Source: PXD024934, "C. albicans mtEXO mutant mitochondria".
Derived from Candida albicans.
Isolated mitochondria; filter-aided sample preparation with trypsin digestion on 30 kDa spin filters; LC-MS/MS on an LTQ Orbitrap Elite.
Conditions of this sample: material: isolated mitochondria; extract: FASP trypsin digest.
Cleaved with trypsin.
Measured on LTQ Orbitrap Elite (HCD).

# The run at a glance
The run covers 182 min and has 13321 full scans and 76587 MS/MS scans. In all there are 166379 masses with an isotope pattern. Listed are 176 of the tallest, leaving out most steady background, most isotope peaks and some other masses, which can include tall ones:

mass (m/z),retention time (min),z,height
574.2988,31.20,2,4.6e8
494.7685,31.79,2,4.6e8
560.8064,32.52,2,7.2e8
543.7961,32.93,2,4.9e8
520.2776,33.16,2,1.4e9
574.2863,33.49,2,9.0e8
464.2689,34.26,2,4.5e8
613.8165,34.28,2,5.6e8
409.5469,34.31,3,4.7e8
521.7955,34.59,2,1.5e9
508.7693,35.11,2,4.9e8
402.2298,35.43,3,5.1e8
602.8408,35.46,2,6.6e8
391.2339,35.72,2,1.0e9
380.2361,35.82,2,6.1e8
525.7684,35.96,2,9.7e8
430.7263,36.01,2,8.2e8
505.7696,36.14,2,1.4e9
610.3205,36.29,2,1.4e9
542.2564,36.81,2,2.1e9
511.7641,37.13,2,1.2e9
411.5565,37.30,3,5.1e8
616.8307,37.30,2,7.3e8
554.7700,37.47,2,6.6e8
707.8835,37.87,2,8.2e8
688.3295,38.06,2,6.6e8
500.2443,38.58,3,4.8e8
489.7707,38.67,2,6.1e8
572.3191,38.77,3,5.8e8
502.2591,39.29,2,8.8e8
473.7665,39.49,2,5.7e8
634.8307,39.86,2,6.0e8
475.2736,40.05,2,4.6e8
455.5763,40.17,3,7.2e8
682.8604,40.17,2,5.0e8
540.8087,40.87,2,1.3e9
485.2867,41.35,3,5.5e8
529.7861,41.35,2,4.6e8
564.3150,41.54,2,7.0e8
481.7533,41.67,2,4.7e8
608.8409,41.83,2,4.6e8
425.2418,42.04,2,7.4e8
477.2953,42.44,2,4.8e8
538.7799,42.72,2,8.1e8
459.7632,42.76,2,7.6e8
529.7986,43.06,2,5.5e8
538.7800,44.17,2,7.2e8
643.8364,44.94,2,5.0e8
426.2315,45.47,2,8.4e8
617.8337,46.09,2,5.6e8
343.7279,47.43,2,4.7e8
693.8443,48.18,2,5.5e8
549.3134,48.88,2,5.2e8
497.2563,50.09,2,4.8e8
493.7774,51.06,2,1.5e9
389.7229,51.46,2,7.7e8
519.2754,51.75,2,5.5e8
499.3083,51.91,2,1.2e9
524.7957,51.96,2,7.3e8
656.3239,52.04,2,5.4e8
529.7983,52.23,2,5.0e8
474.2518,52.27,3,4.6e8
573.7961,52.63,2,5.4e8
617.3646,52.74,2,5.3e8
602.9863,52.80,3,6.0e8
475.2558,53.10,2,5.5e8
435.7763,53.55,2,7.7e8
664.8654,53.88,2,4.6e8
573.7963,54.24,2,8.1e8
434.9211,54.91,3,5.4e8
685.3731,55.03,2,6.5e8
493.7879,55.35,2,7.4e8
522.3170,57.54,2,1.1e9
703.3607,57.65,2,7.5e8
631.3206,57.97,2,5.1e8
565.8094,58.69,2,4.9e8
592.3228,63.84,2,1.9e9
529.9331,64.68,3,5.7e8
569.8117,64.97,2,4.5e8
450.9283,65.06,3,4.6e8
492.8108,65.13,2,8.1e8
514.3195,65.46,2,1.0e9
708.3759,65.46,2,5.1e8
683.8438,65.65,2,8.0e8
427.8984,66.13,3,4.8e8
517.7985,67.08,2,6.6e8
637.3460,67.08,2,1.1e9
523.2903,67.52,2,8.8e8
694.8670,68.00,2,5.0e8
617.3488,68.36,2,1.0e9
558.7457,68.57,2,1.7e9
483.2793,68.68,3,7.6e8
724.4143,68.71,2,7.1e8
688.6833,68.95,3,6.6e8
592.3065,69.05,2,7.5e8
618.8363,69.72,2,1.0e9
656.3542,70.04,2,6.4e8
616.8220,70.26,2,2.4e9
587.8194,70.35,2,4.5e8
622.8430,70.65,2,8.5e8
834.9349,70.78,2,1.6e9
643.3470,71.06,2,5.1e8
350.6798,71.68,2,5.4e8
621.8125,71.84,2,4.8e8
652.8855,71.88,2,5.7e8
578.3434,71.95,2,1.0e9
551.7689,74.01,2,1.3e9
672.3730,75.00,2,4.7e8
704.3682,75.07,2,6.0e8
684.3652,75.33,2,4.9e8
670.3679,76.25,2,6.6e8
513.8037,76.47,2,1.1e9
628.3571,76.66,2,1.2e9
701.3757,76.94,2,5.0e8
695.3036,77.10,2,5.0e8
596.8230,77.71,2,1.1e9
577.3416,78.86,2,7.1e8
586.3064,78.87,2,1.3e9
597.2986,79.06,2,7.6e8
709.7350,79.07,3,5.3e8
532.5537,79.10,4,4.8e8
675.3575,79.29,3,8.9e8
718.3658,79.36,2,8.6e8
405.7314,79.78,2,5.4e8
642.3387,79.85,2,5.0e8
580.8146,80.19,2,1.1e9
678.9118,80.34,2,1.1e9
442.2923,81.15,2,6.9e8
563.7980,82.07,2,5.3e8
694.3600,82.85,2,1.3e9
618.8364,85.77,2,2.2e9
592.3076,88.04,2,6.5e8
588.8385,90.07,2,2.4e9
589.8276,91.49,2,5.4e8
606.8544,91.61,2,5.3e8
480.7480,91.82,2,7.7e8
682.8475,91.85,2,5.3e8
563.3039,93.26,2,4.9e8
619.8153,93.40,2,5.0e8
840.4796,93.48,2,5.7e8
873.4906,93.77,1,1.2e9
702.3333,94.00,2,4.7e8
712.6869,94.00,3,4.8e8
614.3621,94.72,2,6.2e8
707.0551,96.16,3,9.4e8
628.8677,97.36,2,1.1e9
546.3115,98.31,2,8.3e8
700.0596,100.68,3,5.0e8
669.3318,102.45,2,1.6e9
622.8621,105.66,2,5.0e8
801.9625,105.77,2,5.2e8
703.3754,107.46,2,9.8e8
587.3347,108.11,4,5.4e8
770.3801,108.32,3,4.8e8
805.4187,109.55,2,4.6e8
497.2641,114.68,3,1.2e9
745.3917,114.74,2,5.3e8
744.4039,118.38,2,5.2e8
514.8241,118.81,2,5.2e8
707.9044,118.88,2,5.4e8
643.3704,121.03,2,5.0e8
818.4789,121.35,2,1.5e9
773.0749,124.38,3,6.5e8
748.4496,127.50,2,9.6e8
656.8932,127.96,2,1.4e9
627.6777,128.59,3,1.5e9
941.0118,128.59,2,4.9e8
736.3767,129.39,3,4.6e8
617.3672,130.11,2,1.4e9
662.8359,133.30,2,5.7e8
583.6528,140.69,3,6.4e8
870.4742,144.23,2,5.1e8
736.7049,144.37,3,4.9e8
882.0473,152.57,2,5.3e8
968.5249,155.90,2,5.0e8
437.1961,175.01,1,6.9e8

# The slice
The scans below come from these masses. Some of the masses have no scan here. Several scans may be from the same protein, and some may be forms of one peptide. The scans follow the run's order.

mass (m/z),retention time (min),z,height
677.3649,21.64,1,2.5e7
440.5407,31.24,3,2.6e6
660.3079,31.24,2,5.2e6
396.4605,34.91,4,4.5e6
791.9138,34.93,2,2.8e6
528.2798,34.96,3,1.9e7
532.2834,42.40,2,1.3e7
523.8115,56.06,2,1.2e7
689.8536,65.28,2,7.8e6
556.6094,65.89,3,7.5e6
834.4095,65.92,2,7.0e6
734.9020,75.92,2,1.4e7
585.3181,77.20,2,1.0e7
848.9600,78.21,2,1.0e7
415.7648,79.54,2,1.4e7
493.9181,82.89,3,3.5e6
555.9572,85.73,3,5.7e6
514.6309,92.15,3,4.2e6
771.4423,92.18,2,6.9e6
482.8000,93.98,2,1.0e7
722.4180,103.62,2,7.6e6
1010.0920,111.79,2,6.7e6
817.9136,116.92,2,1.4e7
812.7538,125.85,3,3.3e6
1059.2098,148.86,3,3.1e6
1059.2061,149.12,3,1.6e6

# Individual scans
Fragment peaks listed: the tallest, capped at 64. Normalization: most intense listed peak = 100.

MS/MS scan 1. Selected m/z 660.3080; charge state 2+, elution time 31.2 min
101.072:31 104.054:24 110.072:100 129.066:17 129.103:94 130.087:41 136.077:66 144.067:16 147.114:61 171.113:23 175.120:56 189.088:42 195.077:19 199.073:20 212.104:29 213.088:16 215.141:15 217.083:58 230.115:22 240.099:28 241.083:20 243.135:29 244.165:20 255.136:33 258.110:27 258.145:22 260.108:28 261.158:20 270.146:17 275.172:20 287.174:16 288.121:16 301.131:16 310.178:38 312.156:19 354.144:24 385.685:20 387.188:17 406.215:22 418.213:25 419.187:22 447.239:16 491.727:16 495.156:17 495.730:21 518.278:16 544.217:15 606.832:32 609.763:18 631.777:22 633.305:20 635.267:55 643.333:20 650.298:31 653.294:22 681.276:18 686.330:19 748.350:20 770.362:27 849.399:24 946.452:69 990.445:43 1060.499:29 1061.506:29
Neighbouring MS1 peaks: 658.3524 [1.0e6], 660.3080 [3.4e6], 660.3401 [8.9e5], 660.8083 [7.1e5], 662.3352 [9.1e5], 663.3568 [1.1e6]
Peak annotations: 110.072: immonium H | 129.103: y1-H2O | 130.087: y1-NH3 | 136.077: immonium Y | 147.114: y1 | 189.088: a2 | 199.073: b2-H2O | 217.083: b2 | 310.178: y2 | 312.156: b3-H2O | 385.685: y6 2+ | 387.188: b4 | 447.239: y3 | 495.730: y8 2+ | 518.278: y4 | 633.305: y5 | 770.362: y6 | 990.445: y8
First choice: DTLGYHDAHYK
Assignment confidence: 99%

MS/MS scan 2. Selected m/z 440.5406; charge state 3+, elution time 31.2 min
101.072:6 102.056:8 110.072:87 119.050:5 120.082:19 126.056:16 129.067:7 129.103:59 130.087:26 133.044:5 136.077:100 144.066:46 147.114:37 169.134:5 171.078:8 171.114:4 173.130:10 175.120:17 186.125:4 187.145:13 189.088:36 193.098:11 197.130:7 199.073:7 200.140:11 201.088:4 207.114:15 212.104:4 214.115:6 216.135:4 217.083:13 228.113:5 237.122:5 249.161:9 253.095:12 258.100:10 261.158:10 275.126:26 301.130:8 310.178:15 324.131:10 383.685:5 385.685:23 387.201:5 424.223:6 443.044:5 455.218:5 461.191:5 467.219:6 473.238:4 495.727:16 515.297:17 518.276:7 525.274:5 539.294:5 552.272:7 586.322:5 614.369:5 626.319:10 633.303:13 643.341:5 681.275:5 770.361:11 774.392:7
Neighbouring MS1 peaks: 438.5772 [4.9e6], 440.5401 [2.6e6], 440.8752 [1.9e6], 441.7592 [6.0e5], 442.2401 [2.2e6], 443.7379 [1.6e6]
Same neutral mass as scan 1, at another charge and at about the same time. Shared peaks include that scan's b2, y1, y2, y4, y5, y6, y6 2+ and y8 2+.
Peak annotations: 110.072: immonium H | 129.103: y1-H2O | 130.087: y1-NH3 | 136.077: immonium Y | 147.114: y1 | 171.114: int(LG) | 189.088: a2 | 199.073: b2-H2O | 217.083: b2 | 253.095: int(HD) | 301.130: int(YH) | 310.178: y2 | 324.131: int(HDA) | 385.685: y6 2+ | 461.191: int(HDAH) | 467.219: y7 2+ | 495.727: y8 2+ | 518.276: y4 | 552.272: y9 2+ | 633.303: y5 | 770.361: y6
First choice: DTLGYHDAHYK
Assignment confidence: 99%

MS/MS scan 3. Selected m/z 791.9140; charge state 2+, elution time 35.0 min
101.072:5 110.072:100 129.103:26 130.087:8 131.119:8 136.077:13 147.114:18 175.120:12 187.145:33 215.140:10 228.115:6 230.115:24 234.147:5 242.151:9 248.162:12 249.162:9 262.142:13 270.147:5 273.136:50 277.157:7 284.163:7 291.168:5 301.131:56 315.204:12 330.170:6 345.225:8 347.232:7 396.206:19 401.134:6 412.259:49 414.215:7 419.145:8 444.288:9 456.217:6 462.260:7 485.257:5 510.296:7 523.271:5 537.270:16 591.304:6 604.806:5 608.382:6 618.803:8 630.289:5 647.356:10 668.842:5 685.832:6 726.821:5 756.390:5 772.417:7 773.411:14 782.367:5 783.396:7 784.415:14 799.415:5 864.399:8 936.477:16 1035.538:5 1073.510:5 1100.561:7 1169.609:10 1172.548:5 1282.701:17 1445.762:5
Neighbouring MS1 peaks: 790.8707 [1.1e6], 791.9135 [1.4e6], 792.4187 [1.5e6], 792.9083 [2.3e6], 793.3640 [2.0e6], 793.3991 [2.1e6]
Peak annotations: 110.072: immonium H | 129.103: y1-H2O | 130.087: y1-NH3 | 136.077: immonium Y | 147.114: y1 | 248.162: y2 | 249.162: int(YL-CO) | 273.136: a2 | 277.157: int(YL) | 301.131: b2 | 347.232: y3 | 396.206: b3-H2O | 414.215: b3 | 485.257: b4 | 510.296: y4 | 537.270: b9 2+ | 618.803: b10 2+ | 647.356: y5 | 783.396: precursor-NH3 2+ | 784.415: y6 | 799.415: b7 | 936.477: b8 | 1169.609: y10 | 1282.701: y11 | 1445.762: y12
First choice: HYLANTVHHYVTK
Assignment confidence: 99%

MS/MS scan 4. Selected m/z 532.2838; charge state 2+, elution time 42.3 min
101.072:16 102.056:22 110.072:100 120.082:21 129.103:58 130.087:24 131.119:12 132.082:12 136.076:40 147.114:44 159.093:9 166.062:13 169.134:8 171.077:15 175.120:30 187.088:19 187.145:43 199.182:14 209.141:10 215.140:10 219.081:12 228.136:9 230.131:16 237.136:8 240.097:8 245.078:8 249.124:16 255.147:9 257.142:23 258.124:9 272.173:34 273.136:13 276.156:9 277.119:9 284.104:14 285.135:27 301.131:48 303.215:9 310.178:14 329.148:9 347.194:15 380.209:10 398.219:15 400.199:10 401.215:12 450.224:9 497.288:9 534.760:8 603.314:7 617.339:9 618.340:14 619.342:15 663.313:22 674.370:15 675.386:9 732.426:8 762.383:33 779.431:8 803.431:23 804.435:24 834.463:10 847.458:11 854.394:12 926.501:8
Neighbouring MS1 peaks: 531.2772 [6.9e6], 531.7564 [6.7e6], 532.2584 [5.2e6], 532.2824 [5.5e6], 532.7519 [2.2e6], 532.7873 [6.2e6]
Peak annotations: 101.072: immonium Q | 102.056: immonium E | 110.072: immonium H | 120.082: immonium F | 129.103: y1-H2O | 130.087: y1-NH3 | 136.076: immonium Y | 147.114: y1 | 257.142: a2 | 285.135: b2 | 310.178: y2 | 380.209: b3-H2O | 398.219: b3 | 450.224: b7-H2O 2+ | 497.288: b4 | 779.431: y6 | 926.501: y7
First choice: HFIVQEYK
Assignment confidence: 99%
Looks chimeric with: YHVFDEPR, 2+, precursor 531.76. Ions: 175.120: y1 | 272.173: y2 | 301.131: b2 | 400.199: b3 | 401.215: y3 | 663.313: y5 | 762.383: y6

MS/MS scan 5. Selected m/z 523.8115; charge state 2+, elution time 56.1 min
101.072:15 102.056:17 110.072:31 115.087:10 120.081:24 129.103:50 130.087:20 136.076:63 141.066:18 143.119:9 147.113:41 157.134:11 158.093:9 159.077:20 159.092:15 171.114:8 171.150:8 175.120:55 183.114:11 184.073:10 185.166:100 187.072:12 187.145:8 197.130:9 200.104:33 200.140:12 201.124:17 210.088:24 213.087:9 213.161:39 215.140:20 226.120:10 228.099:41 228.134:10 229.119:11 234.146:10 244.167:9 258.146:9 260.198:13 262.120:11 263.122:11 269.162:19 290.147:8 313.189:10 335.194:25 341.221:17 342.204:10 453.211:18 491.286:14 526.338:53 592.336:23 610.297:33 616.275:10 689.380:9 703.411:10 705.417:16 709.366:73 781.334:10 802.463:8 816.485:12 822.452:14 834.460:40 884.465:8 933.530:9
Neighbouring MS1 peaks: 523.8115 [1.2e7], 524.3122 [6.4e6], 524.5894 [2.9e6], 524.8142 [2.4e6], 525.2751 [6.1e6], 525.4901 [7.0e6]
Peak annotations: 102.056: immonium E | 129.103: y1-H2O | 130.087: y1-NH3 | 147.113: y1 | 185.166: a2 | 213.161: b2 | 234.146: y2 | 258.146: int(TGV) | 335.194: y3 | 342.204: b3 | 491.286: y5 | 592.336: y6 | 705.417: y7 | 834.460: y8 | 933.530: y9
First choice: IVEITGVTSK
Assignment confidence: 99%

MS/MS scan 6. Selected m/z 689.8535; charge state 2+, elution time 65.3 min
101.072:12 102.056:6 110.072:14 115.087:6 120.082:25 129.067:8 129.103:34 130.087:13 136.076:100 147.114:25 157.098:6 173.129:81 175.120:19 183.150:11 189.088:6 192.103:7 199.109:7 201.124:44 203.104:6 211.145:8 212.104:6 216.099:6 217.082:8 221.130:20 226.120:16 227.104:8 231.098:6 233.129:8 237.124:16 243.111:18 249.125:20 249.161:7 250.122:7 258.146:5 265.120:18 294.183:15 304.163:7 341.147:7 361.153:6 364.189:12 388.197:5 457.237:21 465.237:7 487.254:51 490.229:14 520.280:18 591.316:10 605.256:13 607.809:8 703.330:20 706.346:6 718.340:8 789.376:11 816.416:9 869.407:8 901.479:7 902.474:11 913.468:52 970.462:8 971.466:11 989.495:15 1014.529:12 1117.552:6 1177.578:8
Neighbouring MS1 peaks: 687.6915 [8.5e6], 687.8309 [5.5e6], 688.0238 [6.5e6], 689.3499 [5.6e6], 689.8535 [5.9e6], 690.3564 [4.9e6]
Peak annotations: 102.056: immonium E | 129.103: y1-H2O | 130.087: y1-NH3 | 136.076: immonium Y | 147.114: y1 | 173.129: a2 | 183.150: int(PL-CO) | 189.088: int(SE-CO) | 199.109: int(TP) | 201.124: b2 | 211.145: int(PL) | 212.104: int(PN) | 217.082: int(SE) | 227.104: int(EP) | 237.124: int(YT-CO) | 258.146: y2-H2O | 265.120: int(YT) | 341.147: int(EPN) | 364.189: b3 | 457.237: y8 2+ | 465.237: b4 | 487.254: y4 | 703.330: y6 | 816.416: y7 | 913.468: y8 | 1177.578: y10
First choice: SIYTPLSEPNEK via the M+1 peak
Assignment confidence: 99%

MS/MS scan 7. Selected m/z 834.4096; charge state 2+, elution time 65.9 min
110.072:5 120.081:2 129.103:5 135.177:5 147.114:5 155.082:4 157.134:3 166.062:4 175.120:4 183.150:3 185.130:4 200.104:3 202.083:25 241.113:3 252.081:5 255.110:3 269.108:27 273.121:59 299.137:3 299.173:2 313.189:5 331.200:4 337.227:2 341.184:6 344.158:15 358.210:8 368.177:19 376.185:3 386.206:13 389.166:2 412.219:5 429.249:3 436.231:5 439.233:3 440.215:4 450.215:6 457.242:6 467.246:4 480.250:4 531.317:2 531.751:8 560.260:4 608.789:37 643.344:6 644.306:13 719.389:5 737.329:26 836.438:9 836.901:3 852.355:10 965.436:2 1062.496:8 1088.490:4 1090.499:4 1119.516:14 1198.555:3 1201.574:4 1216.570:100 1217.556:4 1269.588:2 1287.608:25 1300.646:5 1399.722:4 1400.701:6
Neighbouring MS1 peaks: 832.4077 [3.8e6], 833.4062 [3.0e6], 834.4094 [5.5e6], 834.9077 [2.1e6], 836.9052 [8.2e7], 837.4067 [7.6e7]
Peak annotations: 110.072: immonium H | 129.103: y1-H2O | 147.114: y1 | 241.113: a2 | 269.108: b2 | 368.177: b3 | 376.185: y3 | 467.246: b4 | 643.344: y6 | 1088.490: y10 | 1201.574: y11 | 1300.646: y12 | 1399.722: y13
First choice: MHVVLTNDDGPLNDK
Assignment confidence: 90%

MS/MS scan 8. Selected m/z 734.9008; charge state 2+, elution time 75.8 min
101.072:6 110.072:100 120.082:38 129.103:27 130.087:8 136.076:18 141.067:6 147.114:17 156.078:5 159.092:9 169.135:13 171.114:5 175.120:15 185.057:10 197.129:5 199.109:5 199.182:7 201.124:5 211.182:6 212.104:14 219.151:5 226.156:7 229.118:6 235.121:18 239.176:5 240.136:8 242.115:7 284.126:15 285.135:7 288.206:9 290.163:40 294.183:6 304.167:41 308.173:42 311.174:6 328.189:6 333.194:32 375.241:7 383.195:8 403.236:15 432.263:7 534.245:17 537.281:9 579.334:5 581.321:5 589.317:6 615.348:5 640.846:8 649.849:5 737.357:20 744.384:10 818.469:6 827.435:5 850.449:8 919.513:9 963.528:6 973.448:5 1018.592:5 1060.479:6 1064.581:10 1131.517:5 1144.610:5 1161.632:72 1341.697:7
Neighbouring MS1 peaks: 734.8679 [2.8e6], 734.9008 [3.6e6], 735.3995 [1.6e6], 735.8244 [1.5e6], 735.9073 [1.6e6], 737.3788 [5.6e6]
Peak annotations: 101.072: immonium Q | 110.072: immonium H | 120.082: immonium F | 171.114: b2 | 175.120: y1 | 199.109: int(PT) | 235.121: int(HP) | 290.163: b3-H2O | 308.173: b3 | 537.281: y4 | 581.321: y10 2+ | 640.846: y11-H2O 2+ | 649.849: y11 2+ | 737.357: y6 | 850.449: y7 | 963.528: y8 | 1064.581: y9 | 1144.610: y10-NH3 | 1161.632: y10
First choice: GIHPTLIAESFQR
Assignment confidence: 99%

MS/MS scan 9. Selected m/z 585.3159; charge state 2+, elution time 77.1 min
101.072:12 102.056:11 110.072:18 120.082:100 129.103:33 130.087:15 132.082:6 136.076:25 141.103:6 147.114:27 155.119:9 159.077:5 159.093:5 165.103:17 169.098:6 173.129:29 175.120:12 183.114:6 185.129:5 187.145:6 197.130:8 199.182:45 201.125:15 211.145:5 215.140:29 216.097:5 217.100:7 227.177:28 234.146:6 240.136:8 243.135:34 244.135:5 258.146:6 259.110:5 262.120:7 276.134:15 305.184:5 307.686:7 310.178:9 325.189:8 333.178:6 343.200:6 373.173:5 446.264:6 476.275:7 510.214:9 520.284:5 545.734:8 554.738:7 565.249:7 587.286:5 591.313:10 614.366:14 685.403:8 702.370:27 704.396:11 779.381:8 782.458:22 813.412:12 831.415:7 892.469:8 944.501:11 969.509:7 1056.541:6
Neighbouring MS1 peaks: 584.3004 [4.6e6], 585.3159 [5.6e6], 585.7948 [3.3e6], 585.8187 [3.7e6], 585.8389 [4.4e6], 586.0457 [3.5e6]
Peak annotations: 101.072: immonium Q | 102.056: immonium E | 120.082: immonium F | 129.103: y1-H2O | 130.087: y1-NH3 | 136.076: immonium Y | 147.114: y1 | 173.129: a2 | 183.114: b2-H2O | 201.125: b2 | 240.136: b3-H2O | 258.146: b3 | 310.178: y2 | 373.173: int(SGVE) | 813.412: y6 | 969.509: y8 | 1056.541: y9
First choice: LSGVEQFVYK
Assignment confidence: 90%
Looks chimeric with: LLIEPESIEK, 2+, precursor 585.84. Ions: 227.177: b2 | 476.275: y4 | 702.370: y6 | 831.415: y7 | 944.501: y8

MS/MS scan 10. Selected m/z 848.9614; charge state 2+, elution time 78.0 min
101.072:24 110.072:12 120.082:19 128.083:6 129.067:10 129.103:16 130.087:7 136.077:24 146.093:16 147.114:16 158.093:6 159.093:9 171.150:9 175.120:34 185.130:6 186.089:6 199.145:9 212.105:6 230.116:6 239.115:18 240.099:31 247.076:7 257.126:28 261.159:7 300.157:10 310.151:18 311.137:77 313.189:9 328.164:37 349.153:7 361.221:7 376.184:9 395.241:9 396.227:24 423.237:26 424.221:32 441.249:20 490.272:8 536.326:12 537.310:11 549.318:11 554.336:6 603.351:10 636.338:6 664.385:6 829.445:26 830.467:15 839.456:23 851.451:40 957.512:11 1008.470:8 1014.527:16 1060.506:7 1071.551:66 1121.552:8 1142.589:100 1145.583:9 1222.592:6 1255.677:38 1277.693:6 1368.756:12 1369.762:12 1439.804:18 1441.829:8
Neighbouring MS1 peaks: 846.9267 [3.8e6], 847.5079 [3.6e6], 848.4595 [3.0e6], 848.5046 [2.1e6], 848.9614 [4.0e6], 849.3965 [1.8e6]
Peak annotations: 101.072: a1 | 129.067: int(AG) | 158.093: y1-NH3 | 175.120: y1 | 185.130: int(AL) | 186.089: int(AGG) | 239.115: b2-H2O | 240.099: b2-NH3 | 257.126: b2 | 310.151: b3-H2O | 311.137: b3-NH3 | 313.189: int(QAL) | 328.164: b3 | 361.221: y3 | 423.237: b4-H2O | 424.221: b4-NH3 | 441.249: b4 | 536.326: b5-H2O | 537.310: b5-NH3 | 554.336: b5 | 603.351: y5 | 664.385: b7-H2O | 829.445: y7 | 839.456: precursor-H2O 2+ | 957.512: y9 | 1014.527: y10 | 1071.551: y11 | 1142.589: y12 | 1255.677: y13 | 1368.756: y14 | 1369.762: y14 13C | 1439.804: y15
First choice: QQALIAGGGAPEIEVSR via the M+1 peak
Assignment confidence: 99%

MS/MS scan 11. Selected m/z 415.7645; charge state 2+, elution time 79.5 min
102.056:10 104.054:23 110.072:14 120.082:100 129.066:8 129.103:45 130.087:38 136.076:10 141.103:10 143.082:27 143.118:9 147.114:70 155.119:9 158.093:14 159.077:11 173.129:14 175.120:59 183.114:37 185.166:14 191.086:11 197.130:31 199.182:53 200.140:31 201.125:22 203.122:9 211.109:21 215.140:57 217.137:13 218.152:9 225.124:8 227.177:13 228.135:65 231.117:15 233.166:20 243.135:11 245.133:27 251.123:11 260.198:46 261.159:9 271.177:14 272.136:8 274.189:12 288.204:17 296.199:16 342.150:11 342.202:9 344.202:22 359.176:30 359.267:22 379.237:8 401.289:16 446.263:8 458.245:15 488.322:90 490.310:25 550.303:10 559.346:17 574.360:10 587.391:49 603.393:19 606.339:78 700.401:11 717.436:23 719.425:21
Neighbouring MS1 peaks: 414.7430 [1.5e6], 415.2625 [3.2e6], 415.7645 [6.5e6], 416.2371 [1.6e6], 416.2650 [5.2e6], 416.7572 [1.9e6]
Peak annotations: 104.054: immonium M | 129.103: y1-H2O | 130.087: y1-NH3 | 147.114: y1 | 200.140: a2 | 211.109: b2-NH3 | 228.135: b2 | 260.198: y2 | 344.202: int(IMV) | 359.176: int(NIM) | 359.267: y3 | 458.245: int(NIMV) | 490.310: y4 | 603.393: y5 | 717.436: y6
First choice: LNIMVIK
Assignment confidence: 99%

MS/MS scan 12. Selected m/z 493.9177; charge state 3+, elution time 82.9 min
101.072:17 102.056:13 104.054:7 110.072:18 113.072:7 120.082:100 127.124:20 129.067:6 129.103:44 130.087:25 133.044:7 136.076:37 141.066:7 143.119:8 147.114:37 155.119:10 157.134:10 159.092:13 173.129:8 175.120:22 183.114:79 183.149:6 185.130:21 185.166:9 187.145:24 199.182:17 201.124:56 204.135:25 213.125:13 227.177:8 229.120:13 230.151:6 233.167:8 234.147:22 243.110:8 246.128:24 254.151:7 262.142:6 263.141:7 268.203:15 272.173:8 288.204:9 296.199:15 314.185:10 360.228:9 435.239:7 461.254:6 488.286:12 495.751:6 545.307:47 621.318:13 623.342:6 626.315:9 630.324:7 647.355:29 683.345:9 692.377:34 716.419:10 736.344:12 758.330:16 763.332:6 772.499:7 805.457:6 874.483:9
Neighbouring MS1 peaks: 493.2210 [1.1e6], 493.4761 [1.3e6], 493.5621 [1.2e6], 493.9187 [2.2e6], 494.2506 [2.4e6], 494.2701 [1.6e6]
Peak annotations: 102.056: immonium E | 120.082: immonium F | 129.103: y1-H2O | 130.087: y1-NH3 | 147.114: y1 | 201.124: a2 | 229.120: b2 | 234.147: y2 | 623.342: y5 | 626.315: y10 2+ | 758.330: b6
First choice: DIERDEVEFLSK
Assignment confidence: 90%

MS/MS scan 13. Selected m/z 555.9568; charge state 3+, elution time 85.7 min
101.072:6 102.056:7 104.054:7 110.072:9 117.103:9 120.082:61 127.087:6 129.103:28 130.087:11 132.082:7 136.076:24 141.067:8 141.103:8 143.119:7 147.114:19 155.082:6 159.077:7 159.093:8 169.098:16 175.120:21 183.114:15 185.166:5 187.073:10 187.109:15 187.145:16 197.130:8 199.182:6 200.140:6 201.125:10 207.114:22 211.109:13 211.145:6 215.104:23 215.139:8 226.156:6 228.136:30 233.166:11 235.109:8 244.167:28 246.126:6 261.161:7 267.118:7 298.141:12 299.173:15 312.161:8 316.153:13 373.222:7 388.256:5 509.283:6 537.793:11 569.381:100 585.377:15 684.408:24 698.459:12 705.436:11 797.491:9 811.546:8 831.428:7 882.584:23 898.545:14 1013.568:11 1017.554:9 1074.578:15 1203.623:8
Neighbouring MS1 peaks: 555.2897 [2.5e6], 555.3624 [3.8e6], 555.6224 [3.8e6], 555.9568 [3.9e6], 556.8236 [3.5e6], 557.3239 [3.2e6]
Peak annotations: 102.056: immonium E | 120.082: immonium F | 129.103: y1-H2O | 130.087: y1-NH3 | 147.114: y1 | 187.109: y3 2+ | 200.140: a2 | 211.109: b2-NH3 | 226.156: y2-H2O | 228.136: b2 | 244.167: y2 | 298.141: b3-NH3 | 509.283: y8 2+ | 537.793: y9 2+ | 1017.554: y8 | 1074.578: y9 | 1203.623: y10
First choice: INSFEGPFFRPEPK via the M+1 peak
Assignment confidence: 99%

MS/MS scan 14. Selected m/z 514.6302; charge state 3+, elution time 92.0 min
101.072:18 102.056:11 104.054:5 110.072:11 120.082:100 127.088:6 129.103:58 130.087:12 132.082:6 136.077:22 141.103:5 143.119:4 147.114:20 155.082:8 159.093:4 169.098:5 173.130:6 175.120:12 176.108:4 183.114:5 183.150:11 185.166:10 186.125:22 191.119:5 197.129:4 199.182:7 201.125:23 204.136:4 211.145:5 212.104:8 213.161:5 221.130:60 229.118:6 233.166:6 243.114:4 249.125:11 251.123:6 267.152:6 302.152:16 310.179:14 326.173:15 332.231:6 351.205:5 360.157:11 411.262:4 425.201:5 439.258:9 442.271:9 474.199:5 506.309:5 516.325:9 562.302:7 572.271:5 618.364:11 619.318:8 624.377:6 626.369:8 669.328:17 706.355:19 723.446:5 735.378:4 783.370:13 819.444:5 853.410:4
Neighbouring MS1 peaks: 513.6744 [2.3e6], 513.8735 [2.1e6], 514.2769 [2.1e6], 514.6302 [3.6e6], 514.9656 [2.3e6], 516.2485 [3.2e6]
Peak annotations: 120.082: immonium F | 129.103: y1-H2O | 130.087: y1-NH3 | 147.114: y1 | 169.098: b2-NH3 | 176.108: y3 2+ | 186.125: b2 | 204.136: y2 | 326.173: int(PID) | 351.205: y3 | 439.258: int(PIDL) | 562.302: y5 | 619.318: y6 | 624.377: b6 | 706.355: y7 | 723.446: b7 | 819.444: y8
First choice: GKPIDLVISGPNFGK
Assignment confidence: 99%

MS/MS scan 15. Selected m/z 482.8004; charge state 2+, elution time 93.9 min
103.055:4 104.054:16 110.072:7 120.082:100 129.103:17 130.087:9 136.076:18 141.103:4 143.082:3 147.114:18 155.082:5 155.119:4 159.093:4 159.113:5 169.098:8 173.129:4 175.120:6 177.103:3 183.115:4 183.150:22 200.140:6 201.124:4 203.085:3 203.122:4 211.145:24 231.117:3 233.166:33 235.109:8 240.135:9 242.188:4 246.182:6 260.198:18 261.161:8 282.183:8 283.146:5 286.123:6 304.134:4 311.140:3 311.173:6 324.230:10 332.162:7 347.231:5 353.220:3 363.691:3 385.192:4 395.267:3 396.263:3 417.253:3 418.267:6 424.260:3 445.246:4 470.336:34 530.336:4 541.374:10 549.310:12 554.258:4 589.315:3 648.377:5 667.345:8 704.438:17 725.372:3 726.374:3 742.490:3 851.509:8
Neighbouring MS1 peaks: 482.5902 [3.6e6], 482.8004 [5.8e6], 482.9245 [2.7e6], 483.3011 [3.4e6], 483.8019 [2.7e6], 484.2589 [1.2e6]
Peak annotations: 120.082: immonium F | 129.103: y1-H2O | 130.087: y1-NH3 | 136.076: immonium Y | 141.103: int(AP-CO) | 147.114: y1 | 169.098: int(AP) | 233.166: a2 | 235.109: int(YA) | 242.188: y2-H2O | 260.198: y2 | 261.161: b2 | 283.146: int(FY-CO) | 311.140: int(FY) | 324.230: int(PIL) | 332.162: int(YAP) | 395.267: int(APIL) | 445.246: int(YAPI) | 470.336: y4 | 541.374: y5 | 704.438: y6 | 851.509: y7
First choice: IFYAPILK
Assignment confidence: 99%
Looks chimeric with: LPAAAAGDMVMATVK, 3+, precursor 482.59. Ions: 211.145: b2 | 246.182: y2 | 282.183: b3 | 347.231: y3 | 353.220: b4 | 418.267: y4 | 424.260: b5 | 549.310: y5 | 648.377: y6 | 667.345: b8

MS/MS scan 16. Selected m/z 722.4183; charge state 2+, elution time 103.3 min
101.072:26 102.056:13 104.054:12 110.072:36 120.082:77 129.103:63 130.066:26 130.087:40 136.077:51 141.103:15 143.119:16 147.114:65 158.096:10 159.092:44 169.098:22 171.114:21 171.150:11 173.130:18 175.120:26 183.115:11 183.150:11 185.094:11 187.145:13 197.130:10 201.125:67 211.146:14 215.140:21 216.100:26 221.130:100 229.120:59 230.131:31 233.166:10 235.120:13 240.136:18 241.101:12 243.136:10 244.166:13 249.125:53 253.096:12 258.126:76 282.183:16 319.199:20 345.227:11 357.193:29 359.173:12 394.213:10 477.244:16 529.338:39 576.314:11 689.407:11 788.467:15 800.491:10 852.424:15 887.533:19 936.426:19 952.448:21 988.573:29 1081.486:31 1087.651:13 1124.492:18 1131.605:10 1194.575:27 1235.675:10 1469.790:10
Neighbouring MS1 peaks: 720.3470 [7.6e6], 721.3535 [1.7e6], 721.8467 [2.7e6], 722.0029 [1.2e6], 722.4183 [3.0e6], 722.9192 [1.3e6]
Peak annotations: 129.103: y1-H2O | 130.087: y1-NH3 | 147.114: y1 | 159.092: immonium W | 230.131: a2 | 258.126: b2 | 282.183: int(PLA) | 319.199: y3 | 357.193: b3 | 529.338: y5 | 800.491: y8 | 887.533: y9 | 988.573: y10 | 1087.651: y11
First choice: WAVVTSGTLPLATK
Assignment confidence: 99%

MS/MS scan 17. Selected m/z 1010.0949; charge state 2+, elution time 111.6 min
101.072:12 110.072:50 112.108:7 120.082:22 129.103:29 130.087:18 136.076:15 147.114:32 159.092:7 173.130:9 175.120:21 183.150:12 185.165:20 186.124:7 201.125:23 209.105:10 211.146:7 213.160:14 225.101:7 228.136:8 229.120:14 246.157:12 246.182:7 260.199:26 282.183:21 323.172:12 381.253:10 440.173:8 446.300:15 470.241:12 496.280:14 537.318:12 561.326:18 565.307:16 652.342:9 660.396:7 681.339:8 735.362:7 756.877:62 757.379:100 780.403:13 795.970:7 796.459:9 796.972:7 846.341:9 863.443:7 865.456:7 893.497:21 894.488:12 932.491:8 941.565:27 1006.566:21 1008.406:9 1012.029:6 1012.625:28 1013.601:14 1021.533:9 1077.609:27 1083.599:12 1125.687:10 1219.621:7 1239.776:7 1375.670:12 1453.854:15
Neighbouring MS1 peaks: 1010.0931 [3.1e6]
Peak annotations: 101.072: immonium Q | 110.072: immonium H | 129.103: y1-H2O | 130.087: y1-NH3 | 147.114: y1 | 185.165: a2 | 213.160: b2 | 260.199: y2 | 282.183: b3-H2O | 381.253: int(PLAV) | 446.300: y4 | 496.280: int(PLAVD) | 537.318: a5 | 561.326: y5 | 565.307: b5 | 652.342: b6 | 660.396: y6 | 780.403: b7 | 795.970: y15 2+ | 893.497: b8 | 941.565: y9 | 1006.566: b9 | 1077.609: b10 | 1125.687: y11 | 1453.854: y14
First choice: IVSQHSQLLAPLAVDSVLK via the M+1 peak
Assignment confidence: 99%

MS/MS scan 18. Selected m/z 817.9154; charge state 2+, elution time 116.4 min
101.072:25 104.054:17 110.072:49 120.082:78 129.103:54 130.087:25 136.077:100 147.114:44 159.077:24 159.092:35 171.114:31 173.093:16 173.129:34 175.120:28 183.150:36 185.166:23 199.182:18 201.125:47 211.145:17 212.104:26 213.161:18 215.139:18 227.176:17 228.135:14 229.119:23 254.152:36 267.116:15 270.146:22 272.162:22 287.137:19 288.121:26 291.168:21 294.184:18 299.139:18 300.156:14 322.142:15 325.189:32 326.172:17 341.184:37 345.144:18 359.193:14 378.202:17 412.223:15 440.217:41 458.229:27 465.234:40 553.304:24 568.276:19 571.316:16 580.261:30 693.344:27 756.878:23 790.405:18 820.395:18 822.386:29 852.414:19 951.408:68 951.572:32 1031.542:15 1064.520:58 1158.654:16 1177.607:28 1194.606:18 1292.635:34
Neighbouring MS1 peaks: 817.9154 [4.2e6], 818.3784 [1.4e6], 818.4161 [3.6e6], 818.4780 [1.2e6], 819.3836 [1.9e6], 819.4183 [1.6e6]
Peak annotations: 129.103: y1-H2O | 130.087: y1-NH3 | 147.114: y1 | 171.114: b2 | 254.152: b3-H2O | 272.162: b3 | 288.121: int(TAD) | 291.168: y3 | 300.156: int(ADL) | 325.189: b4-H2O | 345.144: int(GTAD) | 378.202: y4 | 440.217: b5-H2O | 458.229: b5 | 465.234: y5 | 553.304: b6-H2O | 571.316: b6 | 580.261: y6 | 693.344: y7 | 822.386: y8 | 1064.520: y10 | 1177.607: y11 | 1292.635: y12
First choice: LGTADLIEELDSSGSK
Assignment confidence: 99%

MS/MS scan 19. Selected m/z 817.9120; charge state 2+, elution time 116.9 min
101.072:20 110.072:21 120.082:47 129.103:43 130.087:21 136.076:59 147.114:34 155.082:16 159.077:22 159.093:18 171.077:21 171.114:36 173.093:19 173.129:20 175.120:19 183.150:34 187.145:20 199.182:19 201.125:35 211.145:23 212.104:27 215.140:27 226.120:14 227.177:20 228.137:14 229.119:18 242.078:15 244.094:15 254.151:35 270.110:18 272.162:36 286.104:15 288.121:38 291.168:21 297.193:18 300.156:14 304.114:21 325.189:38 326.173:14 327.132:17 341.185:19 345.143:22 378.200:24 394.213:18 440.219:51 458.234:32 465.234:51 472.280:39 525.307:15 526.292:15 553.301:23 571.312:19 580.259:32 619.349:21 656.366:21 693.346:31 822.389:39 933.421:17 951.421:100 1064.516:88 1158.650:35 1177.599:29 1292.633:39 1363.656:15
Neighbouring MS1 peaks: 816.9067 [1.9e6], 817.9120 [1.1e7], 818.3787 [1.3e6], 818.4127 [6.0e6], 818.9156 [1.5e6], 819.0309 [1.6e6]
Same precursor as scan 18. Recurring here: scan 18's y4, y5, y6, y7, y8, y10, y11 and y12.
Peak annotations: 129.103: y1-H2O | 130.087: y1-NH3 | 147.114: y1 | 155.082: int(TA-H2O) | 159.077: int(GT) | 171.114: b2 | 173.093: int(TA) | 199.182: int(LI-CO) | 201.125: int(DL-CO) | 227.177: int(LI) | 229.119: int(DL) | 254.151: b3-H2O | 270.110: int(TAD-H2O) | 272.162: b3 | 288.121: int(TAD) | 291.168: y3 | 300.156: int(ADL) | 325.189: b4-H2O | 345.143: int(GTAD) | 378.200: y4 | 440.219: b5-H2O | 465.234: y5 | 553.301: b6-H2O | 571.312: b6 | 580.259: y6 | 693.346: y7 | 822.389: y8 | 933.421: y9-H2O | 1064.516: y10 | 1177.599: y11 | 1292.633: y12 | 1363.656: y13
First choice: LGTADLIEELDSSGSK
Assignment confidence: 99%

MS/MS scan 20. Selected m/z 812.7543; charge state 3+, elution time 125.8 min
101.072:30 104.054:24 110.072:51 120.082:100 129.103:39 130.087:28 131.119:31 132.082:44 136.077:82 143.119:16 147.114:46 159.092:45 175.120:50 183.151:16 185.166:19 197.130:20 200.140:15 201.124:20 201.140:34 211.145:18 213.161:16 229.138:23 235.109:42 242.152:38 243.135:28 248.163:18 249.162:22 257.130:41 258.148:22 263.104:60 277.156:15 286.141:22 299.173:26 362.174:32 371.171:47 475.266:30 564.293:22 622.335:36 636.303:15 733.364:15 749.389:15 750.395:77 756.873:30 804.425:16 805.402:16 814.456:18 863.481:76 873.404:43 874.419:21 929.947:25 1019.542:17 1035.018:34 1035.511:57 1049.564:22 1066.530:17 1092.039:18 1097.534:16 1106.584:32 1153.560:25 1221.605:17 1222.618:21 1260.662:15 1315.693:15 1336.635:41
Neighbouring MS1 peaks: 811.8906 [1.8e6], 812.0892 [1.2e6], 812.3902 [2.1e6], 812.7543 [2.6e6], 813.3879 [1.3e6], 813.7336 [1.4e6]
Peak annotations: 101.072: immonium Q | 120.082: immonium F | 129.103: y1-H2O | 130.087: y1-NH3 | 147.114: y1 | 242.152: b2 | 248.163: y2 | 299.173: b3 | 636.303: y5 | 749.389: y6 | 750.395: y6 13C | 804.425: y13 2+ | 1153.560: y9
First choice: LQGLADNDKNIVFEQIC(+57.02)DITK via the M+2 peak
Assignment confidence: 85%

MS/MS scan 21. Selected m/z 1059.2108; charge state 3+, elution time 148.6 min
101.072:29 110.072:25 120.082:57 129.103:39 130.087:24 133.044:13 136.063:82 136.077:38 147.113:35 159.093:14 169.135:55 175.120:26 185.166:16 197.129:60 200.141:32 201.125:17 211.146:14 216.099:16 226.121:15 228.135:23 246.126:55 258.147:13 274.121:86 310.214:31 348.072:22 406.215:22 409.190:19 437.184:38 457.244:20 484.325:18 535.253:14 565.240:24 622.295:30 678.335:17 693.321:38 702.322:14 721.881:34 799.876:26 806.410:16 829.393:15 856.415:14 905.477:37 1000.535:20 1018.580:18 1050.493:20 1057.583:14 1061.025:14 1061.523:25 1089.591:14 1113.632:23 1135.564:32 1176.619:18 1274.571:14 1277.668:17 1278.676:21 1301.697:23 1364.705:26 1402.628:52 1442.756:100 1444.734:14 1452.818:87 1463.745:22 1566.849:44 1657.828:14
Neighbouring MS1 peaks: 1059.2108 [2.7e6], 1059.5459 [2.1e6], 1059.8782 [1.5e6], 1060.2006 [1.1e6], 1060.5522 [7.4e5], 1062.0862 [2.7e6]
Peak annotations: 101.072: immonium Q | 110.072: immonium H | 129.103: y1-H2O | 130.087: y1-NH3 | 133.044: immonium C(cam) | 136.077: immonium Y | 147.113: y1 | 216.099: b3 | 310.214: int(PVL) | 406.215: y3 | 535.253: y4 | 622.295: y5 | 693.321: y6 | 799.876: b15 2+ | 806.410: y7 | 856.415: b16 2+ | 905.477: y8 | 1000.535: y9-H2O | 1018.580: y9 | 1089.591: y10 | 1135.564: b22 2+ | 1176.619: y11 | 1274.571: b12 | 1277.668: y12 | 1278.676: y12 13C | 1364.705: y13 | 1402.628: b13
First choice: SGASNTYDEHVLQPVLVSTSAIVLASEC(+57.02)VK via the M+1 peak
Assignment confidence: 99%

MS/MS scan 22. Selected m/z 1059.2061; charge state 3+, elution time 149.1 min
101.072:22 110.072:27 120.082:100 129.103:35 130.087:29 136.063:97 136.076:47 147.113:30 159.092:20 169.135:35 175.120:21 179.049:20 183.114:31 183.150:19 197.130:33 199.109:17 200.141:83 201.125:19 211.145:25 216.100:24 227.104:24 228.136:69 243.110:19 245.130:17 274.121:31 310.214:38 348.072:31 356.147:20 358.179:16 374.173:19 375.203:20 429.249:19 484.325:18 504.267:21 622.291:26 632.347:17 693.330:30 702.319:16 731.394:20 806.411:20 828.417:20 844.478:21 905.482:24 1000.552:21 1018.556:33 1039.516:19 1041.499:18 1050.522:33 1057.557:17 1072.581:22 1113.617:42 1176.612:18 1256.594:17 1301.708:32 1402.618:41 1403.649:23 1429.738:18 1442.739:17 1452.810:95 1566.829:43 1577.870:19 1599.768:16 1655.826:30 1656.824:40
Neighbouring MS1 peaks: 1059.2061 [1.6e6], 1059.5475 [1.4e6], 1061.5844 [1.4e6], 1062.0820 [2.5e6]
Peak annotations: 101.072: immonium Q | 110.072: immonium H | 129.103: y1-H2O | 130.087: y1-NH3 | 136.076: immonium Y | 147.113: y1 | 216.100: b3 | 310.214: int(PVL) | 622.291: y5 | 693.330: y6 | 806.411: y7 | 905.482: y8 | 1000.552: y9-H2O | 1018.556: y9 | 1072.581: y10-NH3 | 1176.612: y11 | 1402.618: b13
First choice: SGASNTYDEHVLQPVLVSTSAIVLASEC(+57.02)VK via the M+1 peak
Assignment confidence: 60%
Other candidates: SGASN(+0.98)TYDEHVLQPVLVSTSAIVLASEC(+57.02)VK (20%); SGASNTYDEHVLQ(+0.98)PVLVSTSAIVLASEC(+57.02)VK (5%)

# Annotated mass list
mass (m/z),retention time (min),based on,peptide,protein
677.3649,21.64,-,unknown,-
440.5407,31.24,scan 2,DTLGYHDAHYK,RHR2
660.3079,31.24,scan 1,DTLGYHDAHYK,RHR2
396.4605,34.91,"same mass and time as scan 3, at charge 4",HYLANTVHHYVTK,Tubulin tyrosine ligase (A0A1D8PLC3)
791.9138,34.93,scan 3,HYLANTVHHYVTK,Tubulin tyrosine ligase (A0A1D8PLC3)
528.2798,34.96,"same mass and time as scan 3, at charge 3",HYLANTVHHYVTK,Tubulin tyrosine ligase (A0A1D8PLC3)
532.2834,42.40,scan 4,HFIVQEYK,Tubulin tyrosine ligase (A0A1D8PLC3)
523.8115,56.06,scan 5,IVEITGVTSK,T-complex protein 1 subunit delta (A0A1D8PLN3)
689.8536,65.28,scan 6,SIYTPLSEPNEK via the M+1 peak,Tubulin tyrosine ligase (A0A1D8PLC3)
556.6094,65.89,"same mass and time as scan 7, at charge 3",MHVVLTNDDGPLNDK,Tubulin tyrosine ligase (A0A1D8PLC3)
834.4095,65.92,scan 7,MHVVLTNDDGPLNDK,Tubulin tyrosine ligase (A0A1D8PLC3)
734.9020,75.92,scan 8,GIHPTLIAESFQR,T-complex protein 1 subunit delta (A0A1D8PLN3)
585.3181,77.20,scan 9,LSGVEQFVYK,T-complex protein 1 subunit delta (A0A1D8PLN3)
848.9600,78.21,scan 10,QQALIAGGGAPEIEVSR via the M+1 peak,T-complex protein 1 subunit delta (A0A1D8PLN3)
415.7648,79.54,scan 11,LNIMVIK,T-complex protein 1 subunit delta (A0A1D8PLN3)
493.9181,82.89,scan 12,DIERDEVEFLSK,T-complex protein 1 subunit delta (A0A1D8PLN3)
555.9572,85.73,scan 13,INSFEGPFFRPEPK via the M+1 peak,Tubulin tyrosine ligase (A0A1D8PLC3)
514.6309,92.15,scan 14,GKPIDLVISGPNFGK,Tubulin tyrosine ligase (A0A1D8PLC3)
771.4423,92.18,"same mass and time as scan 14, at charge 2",GKPIDLVISGPNFGK,Tubulin tyrosine ligase (A0A1D8PLC3)
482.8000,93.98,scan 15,IFYAPILK,Tubulin tyrosine ligase (A0A1D8PLC3)
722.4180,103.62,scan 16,WAVVTSGTLPLATK,RHR2
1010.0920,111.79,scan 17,IVSQHSQLLAPLAVDSVLK via the M+1 peak,T-complex protein 1 subunit delta (A0A1D8PLN3)
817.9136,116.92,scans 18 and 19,LGTADLIEELDSSGSK,T-complex protein 1 subunit delta (A0A1D8PLN3)
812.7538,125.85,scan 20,LQGLADNDKNIVFEQIC(+57.02)DITK via the M+2 peak,Tubulin tyrosine ligase (A0A1D8PLC3)
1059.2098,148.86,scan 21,SGASNTYDEHVLQPVLVSTSAIVLASEC(+57.02)VK via the M+1 peak,T-complex protein 1 subunit delta (A0A1D8PLN3)
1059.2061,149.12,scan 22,SGASNTYDEHVLQPVLVSTSAIVLASEC(+57.02)VK via the M+1 peak (uncertain),T-complex protein 1 subunit delta (A0A1D8PLN3)

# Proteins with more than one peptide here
- Scans 1, 2 and 16: 2 peptides of Glycerol-1-phosphatase (RHR2, Q5A7M9). These scans cover residues 118-131 and 165-175 of its 254 residues.
- Scans 3, 4, 6, 7, 13, 14, 15 and 20: 8 peptides of Tubulin tyrosine ligase (CAALFM_C401730CA, A0A1D8PLC3). These scans cover residues 1-15, 75-88, 122-136, 223-230, 235-246, 395-407, 508-515 and 593-613 of its 705 residues.
- Scans 5, 8, 9, 10, 11, 12, 17, 18, 19, 21 and 22: 9 peptides of T-complex protein 1 subunit delta (CAALFM_C402780WA, A0A1D8PLN3). These scans cover residues 119-131, 167-185, 324-342, 360-385, 423-439, 448-457 and 503-532 of its 544 residues.